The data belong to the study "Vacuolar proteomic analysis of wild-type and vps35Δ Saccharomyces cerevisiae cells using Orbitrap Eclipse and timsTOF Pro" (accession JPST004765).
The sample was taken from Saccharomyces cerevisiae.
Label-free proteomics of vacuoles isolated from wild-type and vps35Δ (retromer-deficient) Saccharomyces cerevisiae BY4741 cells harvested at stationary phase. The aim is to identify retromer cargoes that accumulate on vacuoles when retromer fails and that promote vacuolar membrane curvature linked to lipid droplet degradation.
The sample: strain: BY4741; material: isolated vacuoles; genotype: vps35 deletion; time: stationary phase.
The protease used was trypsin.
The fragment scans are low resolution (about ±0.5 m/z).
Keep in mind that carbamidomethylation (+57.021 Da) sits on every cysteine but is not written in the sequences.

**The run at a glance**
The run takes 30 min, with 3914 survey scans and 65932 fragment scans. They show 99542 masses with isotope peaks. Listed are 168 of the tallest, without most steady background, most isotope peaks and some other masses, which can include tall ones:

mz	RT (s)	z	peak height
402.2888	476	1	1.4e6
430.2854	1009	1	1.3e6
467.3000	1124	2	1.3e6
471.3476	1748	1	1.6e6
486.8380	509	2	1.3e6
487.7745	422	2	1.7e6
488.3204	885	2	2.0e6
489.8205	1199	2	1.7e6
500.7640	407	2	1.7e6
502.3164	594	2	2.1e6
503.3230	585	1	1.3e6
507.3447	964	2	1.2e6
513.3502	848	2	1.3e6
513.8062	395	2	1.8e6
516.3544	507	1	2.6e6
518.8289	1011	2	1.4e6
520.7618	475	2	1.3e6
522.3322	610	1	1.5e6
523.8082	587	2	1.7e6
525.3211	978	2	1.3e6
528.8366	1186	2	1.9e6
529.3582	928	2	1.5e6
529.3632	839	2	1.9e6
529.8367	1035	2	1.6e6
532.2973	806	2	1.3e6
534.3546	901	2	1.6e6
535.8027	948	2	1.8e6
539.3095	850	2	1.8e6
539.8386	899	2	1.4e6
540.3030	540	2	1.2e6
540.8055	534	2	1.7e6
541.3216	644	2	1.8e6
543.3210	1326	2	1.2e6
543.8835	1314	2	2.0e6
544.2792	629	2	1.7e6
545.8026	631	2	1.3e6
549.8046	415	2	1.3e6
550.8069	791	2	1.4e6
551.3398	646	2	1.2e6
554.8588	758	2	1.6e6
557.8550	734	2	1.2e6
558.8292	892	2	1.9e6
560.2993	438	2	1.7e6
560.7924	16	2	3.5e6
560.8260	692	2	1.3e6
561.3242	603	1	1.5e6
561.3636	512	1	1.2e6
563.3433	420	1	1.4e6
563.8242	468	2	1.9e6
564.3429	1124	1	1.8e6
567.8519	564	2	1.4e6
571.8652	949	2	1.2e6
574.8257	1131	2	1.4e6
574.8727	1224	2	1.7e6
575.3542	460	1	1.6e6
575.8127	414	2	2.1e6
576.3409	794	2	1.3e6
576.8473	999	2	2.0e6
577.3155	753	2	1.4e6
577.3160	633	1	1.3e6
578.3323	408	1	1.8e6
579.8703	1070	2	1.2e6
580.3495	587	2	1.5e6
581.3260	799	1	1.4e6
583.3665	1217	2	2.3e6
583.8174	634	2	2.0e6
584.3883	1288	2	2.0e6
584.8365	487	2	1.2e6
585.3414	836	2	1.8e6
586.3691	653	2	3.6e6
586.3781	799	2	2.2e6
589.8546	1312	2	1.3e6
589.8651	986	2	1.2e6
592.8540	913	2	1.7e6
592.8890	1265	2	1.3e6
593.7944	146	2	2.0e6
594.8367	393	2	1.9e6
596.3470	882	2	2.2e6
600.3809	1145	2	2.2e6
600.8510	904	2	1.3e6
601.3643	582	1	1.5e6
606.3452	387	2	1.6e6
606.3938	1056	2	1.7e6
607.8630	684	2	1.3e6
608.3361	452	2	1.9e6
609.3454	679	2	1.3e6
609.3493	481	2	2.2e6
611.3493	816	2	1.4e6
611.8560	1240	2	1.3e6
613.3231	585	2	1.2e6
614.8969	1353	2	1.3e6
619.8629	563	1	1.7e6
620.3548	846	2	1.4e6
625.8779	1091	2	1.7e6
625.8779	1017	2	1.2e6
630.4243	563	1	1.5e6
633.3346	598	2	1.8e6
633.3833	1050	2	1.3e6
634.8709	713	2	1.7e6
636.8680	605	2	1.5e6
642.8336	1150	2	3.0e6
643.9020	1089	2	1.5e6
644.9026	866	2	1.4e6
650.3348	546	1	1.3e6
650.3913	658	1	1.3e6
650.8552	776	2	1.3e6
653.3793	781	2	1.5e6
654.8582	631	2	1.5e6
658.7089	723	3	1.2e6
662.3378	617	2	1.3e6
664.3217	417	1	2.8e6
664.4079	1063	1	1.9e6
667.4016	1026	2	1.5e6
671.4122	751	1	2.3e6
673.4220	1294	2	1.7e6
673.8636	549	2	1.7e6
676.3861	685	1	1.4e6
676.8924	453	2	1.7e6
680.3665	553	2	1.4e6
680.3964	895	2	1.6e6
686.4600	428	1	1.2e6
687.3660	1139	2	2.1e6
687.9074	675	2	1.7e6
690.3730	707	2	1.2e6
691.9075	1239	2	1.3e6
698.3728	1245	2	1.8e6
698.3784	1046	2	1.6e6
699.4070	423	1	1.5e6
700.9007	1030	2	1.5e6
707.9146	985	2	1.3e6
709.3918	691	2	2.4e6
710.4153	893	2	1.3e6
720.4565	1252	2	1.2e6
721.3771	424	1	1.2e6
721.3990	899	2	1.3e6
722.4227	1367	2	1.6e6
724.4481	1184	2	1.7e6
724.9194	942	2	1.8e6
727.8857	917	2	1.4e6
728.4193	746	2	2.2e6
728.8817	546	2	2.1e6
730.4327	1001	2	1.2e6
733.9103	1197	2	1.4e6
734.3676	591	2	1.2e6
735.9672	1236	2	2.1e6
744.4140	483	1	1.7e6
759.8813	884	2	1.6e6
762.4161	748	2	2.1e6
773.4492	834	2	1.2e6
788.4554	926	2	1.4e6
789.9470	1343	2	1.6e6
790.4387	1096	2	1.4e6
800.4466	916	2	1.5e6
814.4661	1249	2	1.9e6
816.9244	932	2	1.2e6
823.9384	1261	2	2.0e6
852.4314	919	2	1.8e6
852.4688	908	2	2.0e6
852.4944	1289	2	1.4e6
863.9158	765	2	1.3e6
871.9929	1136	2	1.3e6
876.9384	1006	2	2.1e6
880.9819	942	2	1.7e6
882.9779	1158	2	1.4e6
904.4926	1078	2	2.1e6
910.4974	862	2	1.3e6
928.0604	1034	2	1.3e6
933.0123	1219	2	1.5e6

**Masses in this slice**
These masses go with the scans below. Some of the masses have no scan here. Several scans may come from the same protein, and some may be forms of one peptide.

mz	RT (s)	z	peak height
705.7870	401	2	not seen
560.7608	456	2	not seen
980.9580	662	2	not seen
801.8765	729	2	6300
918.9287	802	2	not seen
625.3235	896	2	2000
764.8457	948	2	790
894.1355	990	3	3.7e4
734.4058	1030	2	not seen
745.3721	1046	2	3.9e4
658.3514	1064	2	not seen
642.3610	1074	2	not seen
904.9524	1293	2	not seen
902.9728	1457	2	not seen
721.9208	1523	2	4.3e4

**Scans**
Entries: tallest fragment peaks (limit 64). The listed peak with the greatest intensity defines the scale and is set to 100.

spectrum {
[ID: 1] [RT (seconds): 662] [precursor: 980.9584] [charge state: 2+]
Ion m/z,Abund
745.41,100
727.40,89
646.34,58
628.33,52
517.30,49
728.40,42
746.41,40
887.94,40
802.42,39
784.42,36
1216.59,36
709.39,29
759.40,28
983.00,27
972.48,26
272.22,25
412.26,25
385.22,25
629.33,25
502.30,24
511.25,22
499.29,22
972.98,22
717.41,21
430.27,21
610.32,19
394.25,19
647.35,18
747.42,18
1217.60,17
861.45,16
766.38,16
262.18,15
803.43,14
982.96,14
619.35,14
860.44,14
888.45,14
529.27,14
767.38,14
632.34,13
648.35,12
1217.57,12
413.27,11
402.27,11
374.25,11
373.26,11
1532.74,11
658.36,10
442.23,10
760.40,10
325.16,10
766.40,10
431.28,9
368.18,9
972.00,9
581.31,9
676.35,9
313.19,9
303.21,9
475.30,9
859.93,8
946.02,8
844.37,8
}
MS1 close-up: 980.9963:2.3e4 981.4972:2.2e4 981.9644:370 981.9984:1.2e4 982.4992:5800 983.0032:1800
Proposed sequence: SVGSVSEVGPDSTQEETPR
Chance of being right: 0.99
Source protein: SAGA complex/transcription factor TFIID complex subunit TAF9 (TAF9, Q05027)
Peak labels:
ion	m/z
y2	272.22
a4	303.21
b4-H2O	313.19
y3	373.26
a5	402.27
b5-H2O	412.26
b5	430.27
b6-H2O	499.29
y4	502.30
b6	517.30
b7-H2O	628.33
b7-H2O+i	629.33
b7	646.34
b7+i	647.35
y12(2+)	658.36
a8	717.41
b8-H2O	727.40
b8-H2O+i	728.40
b8	745.41
b8+i	746.41
y6	759.40
y6+i	760.40
y14(2+)	766.38
b9-H2O	784.42
b9	802.42
b9+i	803.43
y7	860.44
y17(2+)	887.94
prec-H2O(2+)	972.00
y11	1216.59
y11+i	1217.57

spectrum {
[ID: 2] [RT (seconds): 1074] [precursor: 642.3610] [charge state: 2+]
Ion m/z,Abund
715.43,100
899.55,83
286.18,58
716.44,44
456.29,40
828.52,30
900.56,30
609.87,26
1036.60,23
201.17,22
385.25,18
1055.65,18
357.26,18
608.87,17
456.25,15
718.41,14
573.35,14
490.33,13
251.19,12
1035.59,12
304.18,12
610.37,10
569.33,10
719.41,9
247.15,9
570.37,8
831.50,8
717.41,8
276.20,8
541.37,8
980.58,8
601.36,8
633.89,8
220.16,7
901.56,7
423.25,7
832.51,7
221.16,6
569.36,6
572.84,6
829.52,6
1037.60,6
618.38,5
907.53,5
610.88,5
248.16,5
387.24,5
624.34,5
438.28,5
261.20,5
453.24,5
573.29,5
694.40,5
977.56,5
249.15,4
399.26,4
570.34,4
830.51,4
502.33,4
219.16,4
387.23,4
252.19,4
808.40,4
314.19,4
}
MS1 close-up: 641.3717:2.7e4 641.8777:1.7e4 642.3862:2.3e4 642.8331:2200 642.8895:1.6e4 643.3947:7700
Proposed sequence: DLGVALPQTEIK
Chance of being right: 0.99
Source protein: Protein HIR2 (HIR2, P32480)
Peak labels:
ion	m/z
a2	201.17
b3	286.18
a4	357.26
b4	385.25
b5-H2O	438.28
b5	456.29
y4	490.33
a6	541.37
b6	569.33
y5-NH3	601.36
y5	618.38
y6	715.43
y6+i	716.44
y7	828.52
y7+i	829.52
y8	899.55
y8+i	900.56
y9-H2O	980.58
y10	1055.65

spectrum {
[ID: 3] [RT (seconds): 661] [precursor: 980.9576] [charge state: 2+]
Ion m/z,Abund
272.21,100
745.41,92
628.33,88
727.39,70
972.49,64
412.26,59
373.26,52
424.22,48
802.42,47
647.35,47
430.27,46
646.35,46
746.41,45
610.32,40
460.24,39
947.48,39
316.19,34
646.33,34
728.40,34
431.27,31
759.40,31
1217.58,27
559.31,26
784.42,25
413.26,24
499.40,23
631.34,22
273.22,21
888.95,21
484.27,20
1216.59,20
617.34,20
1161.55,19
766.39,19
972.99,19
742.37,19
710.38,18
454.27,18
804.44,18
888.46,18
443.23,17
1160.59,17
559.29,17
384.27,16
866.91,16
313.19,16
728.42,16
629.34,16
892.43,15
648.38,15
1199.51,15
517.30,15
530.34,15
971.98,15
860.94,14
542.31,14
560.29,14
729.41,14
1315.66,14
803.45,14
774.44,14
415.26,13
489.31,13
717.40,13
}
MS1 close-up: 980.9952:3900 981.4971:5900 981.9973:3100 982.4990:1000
The same precursor as scan 1 and at about the same time. Shared peaks include scan 1's b7, b8, b9, y2, y3, y6, y11 and y14(2+).
Proposed sequence: SVGSVSEVGPDSTQEETPR
Chance of being right: 0.99
Source protein: SAGA complex/transcription factor TFIID complex subunit TAF9 (TAF9, Q05027)
Peak labels:
ion	m/z
y2	272.21
b4-H2O	313.19
y3	373.26
b5-H2O	412.26
b5	430.27
y4-H2O	484.27
a6	489.31
b6	517.30
b7-H2O	628.33
b7-H2O+i	629.34
y5	631.34
b7	646.35
a8	717.40
b8-H2O	727.39
b8-H2O+i	728.40
y6-NH3	742.37
b8	745.41
b8+i	746.41
y6	759.40
y14(2+)	766.39
a9	774.44
b9-H2O	784.42
b9	802.42
b9+i	803.45
y8	947.48
prec-H2O(2+)	971.98
y11-NH3	1199.51
y11	1216.59
y12	1315.66

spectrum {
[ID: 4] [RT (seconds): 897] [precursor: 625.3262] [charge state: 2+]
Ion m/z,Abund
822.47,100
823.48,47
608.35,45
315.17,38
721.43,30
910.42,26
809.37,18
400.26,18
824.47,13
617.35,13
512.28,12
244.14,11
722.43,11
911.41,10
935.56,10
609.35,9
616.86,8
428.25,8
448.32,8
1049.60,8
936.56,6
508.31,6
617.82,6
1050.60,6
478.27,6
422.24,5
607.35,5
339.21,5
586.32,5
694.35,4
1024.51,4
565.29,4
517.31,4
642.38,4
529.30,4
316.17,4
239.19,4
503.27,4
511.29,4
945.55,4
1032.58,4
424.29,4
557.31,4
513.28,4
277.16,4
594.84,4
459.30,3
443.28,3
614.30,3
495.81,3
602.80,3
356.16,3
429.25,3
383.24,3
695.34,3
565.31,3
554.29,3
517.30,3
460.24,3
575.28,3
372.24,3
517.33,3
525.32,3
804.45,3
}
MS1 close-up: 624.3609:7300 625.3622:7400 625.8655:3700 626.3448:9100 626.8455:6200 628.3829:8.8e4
Proposed sequence: AENITLCSITK
Chance of being right: 0.99
Source protein: Protein HIR2 (HIR2, P32480)
Peak labels:
ion	m/z
b3	315.17
a4	400.26
b4	428.25
b4+i	429.25
y4	448.32
b5-H2O	511.29
b5-NH3	512.28
b5-NH3+i	513.28
y9(2+)	525.32
b5	529.30
y5	608.35
y5+i	609.35
b6	642.38
y6	721.43
y6+i	722.43
y7-H2O	804.45
y7	822.47
y7+i	823.48
y8	935.56
y8+i	936.56
y9-NH3	1032.58
y9	1049.60
y9+i	1050.60

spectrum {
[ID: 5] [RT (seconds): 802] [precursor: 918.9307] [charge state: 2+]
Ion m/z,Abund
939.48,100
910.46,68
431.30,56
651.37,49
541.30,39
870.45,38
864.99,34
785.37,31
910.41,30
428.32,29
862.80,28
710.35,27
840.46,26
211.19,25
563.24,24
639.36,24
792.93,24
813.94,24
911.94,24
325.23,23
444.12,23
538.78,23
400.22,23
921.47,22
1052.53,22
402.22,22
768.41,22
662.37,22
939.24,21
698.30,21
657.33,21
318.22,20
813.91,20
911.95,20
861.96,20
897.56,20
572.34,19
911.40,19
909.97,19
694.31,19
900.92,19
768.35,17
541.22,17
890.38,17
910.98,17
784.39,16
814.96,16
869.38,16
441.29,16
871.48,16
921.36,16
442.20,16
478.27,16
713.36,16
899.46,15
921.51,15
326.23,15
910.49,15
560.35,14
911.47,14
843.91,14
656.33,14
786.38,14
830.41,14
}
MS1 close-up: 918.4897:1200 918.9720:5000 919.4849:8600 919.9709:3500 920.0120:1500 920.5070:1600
Proposed sequence: PLNSEDEISNSGYLGNK
Chance of being right: 0.99
Source protein: DNA-directed RNA polymerase I subunit RPA135 (RPA135, P22138)
Peak labels:
ion	m/z
b2	211.19
y3	318.22
b3	325.23
y4	431.30
b5	541.30
b6-NH3	639.36
y6	651.37
b6	656.33
y13(2+)	713.36
b7-NH3	768.41
b7	785.37
b7+i	786.38
y15(2+)	813.94
y16(2+)	870.45
prec-H2O(2+)	909.97
y9-H2O	921.47
y9	939.48
y10	1052.53

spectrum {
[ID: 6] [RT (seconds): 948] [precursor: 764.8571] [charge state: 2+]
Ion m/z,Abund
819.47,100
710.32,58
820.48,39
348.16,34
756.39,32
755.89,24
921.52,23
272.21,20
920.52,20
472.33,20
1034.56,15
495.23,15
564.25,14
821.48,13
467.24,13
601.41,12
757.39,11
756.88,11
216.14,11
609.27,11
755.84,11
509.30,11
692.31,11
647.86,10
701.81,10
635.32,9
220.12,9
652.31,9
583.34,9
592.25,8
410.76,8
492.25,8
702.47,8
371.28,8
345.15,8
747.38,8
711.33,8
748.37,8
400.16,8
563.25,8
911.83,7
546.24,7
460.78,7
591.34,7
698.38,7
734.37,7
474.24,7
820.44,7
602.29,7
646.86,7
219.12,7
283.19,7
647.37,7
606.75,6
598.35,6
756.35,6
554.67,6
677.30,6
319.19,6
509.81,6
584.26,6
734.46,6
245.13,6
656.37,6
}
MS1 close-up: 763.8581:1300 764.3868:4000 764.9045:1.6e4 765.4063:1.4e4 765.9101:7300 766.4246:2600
Proposed sequence: SMEFNTPSYTVPR
Chance of being right: 0.99
Source protein: Protein HIR2 (HIR2, P32480)
Peak labels:
ion	m/z
b2	219.12
y2	272.21
b3	348.16
y3	371.28
y8(2+)	460.78
a4	467.24
y4	472.33
b4	495.23
b5-NH3	592.25
b5	609.27
y5	635.32
b6-H2O	692.31
b6	710.32
b6+i	711.33
prec-H2O(2+)	755.89
y7	819.47
y7+i	820.44
y8	920.52
y9	1034.56

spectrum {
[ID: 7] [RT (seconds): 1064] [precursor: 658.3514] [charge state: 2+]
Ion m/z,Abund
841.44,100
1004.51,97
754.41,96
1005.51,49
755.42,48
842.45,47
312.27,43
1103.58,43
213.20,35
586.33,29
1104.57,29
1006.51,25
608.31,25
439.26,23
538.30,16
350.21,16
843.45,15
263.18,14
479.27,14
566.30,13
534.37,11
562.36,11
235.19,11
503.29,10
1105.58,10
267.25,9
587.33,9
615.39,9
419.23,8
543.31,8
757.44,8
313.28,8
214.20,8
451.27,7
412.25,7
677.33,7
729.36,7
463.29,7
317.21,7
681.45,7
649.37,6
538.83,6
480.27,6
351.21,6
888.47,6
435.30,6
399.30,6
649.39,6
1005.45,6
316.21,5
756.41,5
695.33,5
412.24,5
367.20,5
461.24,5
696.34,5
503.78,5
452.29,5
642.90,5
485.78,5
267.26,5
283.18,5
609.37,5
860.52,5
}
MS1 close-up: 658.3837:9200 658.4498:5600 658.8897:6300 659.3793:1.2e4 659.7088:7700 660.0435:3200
Proposed sequence: VLVYSPAFYEK
Chance of being right: 0.98
Source protein: Protein HIR2 (HIR2, P32480)
Peak labels:
ion	m/z
b2	213.20
b3	312.27
y3	439.26
a5	534.37
b5	562.36
y4	586.33
y4+i	587.33
prec-H2O(2+)	649.37
y6	754.41
y6+i	755.42
y7	841.44
y7+i	842.45
y8	1004.51
y8+i	1005.45
y9	1103.58
y9+i	1104.57

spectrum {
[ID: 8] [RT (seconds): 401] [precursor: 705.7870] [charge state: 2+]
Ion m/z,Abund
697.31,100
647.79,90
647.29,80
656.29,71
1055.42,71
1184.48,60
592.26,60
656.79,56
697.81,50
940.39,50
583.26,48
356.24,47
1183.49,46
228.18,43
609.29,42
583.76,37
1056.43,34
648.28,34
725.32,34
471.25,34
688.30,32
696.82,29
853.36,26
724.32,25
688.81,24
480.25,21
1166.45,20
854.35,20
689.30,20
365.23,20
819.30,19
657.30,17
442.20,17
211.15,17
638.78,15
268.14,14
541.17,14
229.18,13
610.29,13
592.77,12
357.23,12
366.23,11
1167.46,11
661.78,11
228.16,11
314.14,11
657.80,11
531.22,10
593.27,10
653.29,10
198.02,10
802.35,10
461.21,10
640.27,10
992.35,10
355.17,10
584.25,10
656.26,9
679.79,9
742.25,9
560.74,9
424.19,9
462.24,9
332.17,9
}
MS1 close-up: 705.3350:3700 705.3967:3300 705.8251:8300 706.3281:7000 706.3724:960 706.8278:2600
Proposed sequence: VQQDSEDEDSMK
Chance of being right: 0.99
Source protein: Nucleoporin NDC1 (NDC1, P32500)
Peak labels:
ion	m/z
b2-NH3	211.15
b2	228.18
b3	356.24
b3+i	357.23
y3	365.23
b4	471.25
y4	480.25
b5-NH3	541.17
y10(2+) or y5-NH3	592.26
y5	609.29
y5+i	610.29
y11(2+)	656.29
prec-H2O(2+)	696.82
y6	724.32
b7	802.35
y7	853.36
y8	940.39
y9	1055.42
y9+i	1056.43
y10-NH3	1166.45
y10-NH3+i	1167.46
y10	1183.49

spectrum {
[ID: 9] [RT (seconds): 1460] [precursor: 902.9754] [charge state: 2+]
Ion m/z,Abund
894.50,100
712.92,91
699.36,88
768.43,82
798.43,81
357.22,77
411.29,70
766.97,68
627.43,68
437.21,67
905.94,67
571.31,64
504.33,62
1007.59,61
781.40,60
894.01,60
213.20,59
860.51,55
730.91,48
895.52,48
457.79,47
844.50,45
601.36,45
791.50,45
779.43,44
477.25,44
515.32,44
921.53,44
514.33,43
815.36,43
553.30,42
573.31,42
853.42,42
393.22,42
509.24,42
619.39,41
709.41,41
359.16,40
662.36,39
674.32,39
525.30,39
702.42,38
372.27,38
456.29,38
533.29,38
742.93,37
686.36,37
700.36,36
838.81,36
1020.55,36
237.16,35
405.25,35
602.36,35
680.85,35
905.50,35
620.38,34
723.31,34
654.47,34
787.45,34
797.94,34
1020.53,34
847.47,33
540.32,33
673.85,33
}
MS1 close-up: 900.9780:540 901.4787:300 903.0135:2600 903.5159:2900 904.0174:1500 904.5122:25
Proposed sequence: VLDQDQVLFQDFIPK
Chance of being right: 0.99
Source protein: Protein HIR2 (HIR2, P32480)
Peak labels:
ion	m/z
b2	213.20
y3	357.22
b4	456.29
y4	504.33
b5-H2O	553.30
b5	571.31
y5	619.39
b6	699.36
b6+i	700.36
b7	798.43
y14(2+)	853.42
prec-H2O(2+)	894.01
y7	894.50
y7+i	895.52
y8	1007.59

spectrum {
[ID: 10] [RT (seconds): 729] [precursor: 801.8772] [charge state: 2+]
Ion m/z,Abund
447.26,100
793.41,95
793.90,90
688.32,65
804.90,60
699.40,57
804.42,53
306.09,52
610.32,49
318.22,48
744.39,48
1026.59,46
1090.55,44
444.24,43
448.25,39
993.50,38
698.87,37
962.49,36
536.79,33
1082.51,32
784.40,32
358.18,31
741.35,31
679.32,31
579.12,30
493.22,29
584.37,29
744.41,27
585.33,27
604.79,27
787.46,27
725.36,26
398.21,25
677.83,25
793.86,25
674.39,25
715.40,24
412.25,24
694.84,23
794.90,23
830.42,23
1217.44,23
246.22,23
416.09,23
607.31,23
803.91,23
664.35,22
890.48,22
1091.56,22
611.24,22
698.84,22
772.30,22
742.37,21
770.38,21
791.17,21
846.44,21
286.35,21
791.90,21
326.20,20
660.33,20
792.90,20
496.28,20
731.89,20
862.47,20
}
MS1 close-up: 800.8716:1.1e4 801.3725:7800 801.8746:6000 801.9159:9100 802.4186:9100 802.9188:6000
Proposed sequence: KVENLDYMYENGK
Chance of being right: 0.99
Source protein: Nucleoporin NDC1 (NDC1, P32500)
Peak labels:
ion	m/z
y3	318.22
y4	447.26
y4+i	448.25
b5	584.37
y5	610.32
y5+i	611.24
y11(2+)	688.32
b6	699.40
y6	741.35
b7	862.47
b8	993.50

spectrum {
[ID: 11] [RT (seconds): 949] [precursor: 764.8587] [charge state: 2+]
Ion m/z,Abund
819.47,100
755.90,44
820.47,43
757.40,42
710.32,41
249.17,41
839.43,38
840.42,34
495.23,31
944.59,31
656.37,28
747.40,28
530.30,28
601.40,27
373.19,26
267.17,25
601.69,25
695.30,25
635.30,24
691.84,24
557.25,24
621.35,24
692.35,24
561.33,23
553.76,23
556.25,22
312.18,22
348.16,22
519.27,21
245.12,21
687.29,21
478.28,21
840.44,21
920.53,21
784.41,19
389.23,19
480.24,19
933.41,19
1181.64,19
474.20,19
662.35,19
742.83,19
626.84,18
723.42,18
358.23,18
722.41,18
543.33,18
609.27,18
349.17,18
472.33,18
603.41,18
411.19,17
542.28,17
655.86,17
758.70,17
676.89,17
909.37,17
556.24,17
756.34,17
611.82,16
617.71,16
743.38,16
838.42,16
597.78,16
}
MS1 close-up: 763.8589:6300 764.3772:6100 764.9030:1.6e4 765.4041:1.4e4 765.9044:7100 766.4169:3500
The same precursor as scan 6 and at about the same time. Recurring here: scan 6's b3, b4, b5, b6, y4, y5, y7 and y8.
Proposed sequence: SMEFNTPSYTVPR
Chance of being right: 0.99
Source protein: Protein HIR2 (HIR2, P32480)
Peak labels:
ion	m/z
b3	348.16
y4	472.33
b4	495.23
b5	609.27
y5	635.30
y11(2+)	655.86
b6-H2O	692.35
b6	710.32
y6	722.41
prec-H2O(2+)	755.90
y7	819.47
y7+i	820.47
y8	920.53
y10	1181.64

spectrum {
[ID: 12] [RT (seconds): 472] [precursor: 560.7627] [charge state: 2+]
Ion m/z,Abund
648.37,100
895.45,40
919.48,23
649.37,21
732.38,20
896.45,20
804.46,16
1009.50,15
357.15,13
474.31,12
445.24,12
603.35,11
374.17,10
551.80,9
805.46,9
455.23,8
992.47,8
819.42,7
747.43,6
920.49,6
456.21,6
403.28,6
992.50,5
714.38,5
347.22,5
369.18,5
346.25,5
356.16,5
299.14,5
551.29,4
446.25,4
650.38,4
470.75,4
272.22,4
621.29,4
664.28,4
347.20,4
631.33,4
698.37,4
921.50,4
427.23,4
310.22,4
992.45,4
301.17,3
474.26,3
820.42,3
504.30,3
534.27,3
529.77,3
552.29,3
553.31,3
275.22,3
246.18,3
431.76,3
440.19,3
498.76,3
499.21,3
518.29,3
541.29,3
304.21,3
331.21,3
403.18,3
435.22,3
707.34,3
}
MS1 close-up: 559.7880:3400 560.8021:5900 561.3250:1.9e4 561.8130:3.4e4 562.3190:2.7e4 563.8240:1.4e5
Proposed sequence: SNDGVSSAVER
Chance of being right: 0.99
Source protein: DNA-directed RNA polymerase I subunit RPA135 (RPA135, P22138)
Peak labels:
ion	m/z
b3-H2O	299.14
y2	304.21
a4	346.25
b4-H2O	356.16
b4-NH3	357.15
b4	374.17
y3	403.28
a5	445.24
b5-H2O	455.23
y4	474.31
prec-H2O(2+)	551.80
y6-NH3	631.33
y6	648.37
y6+i	649.37
y7	747.43
y8	804.46
y8+i	805.46
y9	919.48
y9+i	920.49

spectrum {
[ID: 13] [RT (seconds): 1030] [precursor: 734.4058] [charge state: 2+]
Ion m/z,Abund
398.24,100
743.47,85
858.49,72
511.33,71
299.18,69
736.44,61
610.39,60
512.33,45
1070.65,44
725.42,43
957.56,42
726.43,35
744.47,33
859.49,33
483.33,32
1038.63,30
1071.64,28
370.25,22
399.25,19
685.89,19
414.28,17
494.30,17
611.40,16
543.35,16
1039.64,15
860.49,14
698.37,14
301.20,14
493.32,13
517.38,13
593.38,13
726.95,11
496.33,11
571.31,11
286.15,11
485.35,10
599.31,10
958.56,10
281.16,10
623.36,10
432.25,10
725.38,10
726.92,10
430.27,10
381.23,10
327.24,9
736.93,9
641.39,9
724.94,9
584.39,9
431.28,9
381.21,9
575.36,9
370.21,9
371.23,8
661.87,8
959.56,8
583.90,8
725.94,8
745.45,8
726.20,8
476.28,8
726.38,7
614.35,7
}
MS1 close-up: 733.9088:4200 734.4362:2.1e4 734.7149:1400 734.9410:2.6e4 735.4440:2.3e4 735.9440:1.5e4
Proposed sequence: PSNVLVDPETGVLK
Chance of being right: 0.99
Source protein: Protein kinase MCK1 (MCK1, P21965)
Peak labels:
ion	m/z
b3-H2O	281.16
b3	299.18
a4	370.25
b4-NH3	381.23
b4	398.24
a5	483.33
b5-H2O	493.32
b5-NH3	494.30
b5	511.33
y5	517.38
b6-NH3	593.38
b6	610.39
b6+i	611.40
y13(2+)	685.89
b7	725.38
y7	743.47
y7+i	744.47
y8	858.49
y8+i	859.49
y9	957.56
y9+i	958.56
y10	1070.65
y10+i	1071.64

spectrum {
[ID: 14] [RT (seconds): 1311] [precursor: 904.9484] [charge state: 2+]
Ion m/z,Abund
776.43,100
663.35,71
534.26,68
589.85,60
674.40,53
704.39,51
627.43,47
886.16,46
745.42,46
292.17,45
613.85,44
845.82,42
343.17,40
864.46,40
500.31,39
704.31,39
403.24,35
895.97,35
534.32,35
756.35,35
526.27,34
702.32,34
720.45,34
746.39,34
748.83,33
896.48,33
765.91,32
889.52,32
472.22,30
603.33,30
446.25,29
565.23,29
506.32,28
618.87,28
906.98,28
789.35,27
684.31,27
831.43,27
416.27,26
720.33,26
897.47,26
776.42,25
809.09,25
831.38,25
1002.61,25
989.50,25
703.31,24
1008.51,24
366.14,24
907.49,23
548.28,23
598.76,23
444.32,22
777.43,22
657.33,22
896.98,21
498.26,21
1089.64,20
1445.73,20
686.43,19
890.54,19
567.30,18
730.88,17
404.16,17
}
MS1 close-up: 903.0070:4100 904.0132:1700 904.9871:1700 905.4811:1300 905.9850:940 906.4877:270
Proposed sequence: SSSGNTWSLILNECLK
Chance of being right: 0.90
Source protein: Nucleoporin NDC1 (NDC1, P32500)
Peak labels:
ion	m/z
b5-NH3	416.27
a6	506.32
b6	534.26
y5	663.35
b7-H2O	702.32
b7	720.45
y6	776.43
y6+i	777.43
b8-H2O	789.35
y14-H2O(2+)	809.09
y7	889.52
y7+i	890.54
prec-H2O(2+)	895.97
y8	1002.61
y9	1089.64

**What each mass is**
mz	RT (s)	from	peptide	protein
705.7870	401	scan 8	VQQDSEDEDSMK	NDC1
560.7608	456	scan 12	SNDGVSSAVER	RPA135
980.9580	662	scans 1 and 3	SVGSVSEVGPDSTQEETPR	TAF9
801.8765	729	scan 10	KVENLDYMYENGK	NDC1
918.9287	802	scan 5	PLNSEDEISNSGYLGNK	RPA135
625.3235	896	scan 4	AENITLCSITK	HIR2
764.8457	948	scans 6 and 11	SMEFNTPSYTVPR	HIR2
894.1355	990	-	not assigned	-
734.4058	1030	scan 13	PSNVLVDPETGVLK	MCK1
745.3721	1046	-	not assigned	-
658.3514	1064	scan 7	VLVYSPAFYEK	HIR2
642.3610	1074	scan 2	DLGVALPQTEIK	HIR2
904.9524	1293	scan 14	SSSGNTWSLILNECLK	NDC1
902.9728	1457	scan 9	VLDQDQVLFQDFIPK	HIR2
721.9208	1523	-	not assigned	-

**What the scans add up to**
- Scans 2, 4, 6, 7, 9 and 11: 5 peptides of Protein HIR2 (HIR2, P32480). These scans cover residues 269-279, 355-366, 438-450, 539-553 and 648-658 of its 875 residues.
- Scans 5 and 12: 2 peptides of DNA-directed RNA polymerase I subunit RPA135 (RPA135, P22138). These scans cover residues 78-94 and 109-119 of its 1203 residues.
- Scans 8, 10 and 14: 3 peptides of Nucleoporin NDC1 (NDC1, P32500). These scans cover residues 316-331, 361-373 and 588-599 of its 655 residues.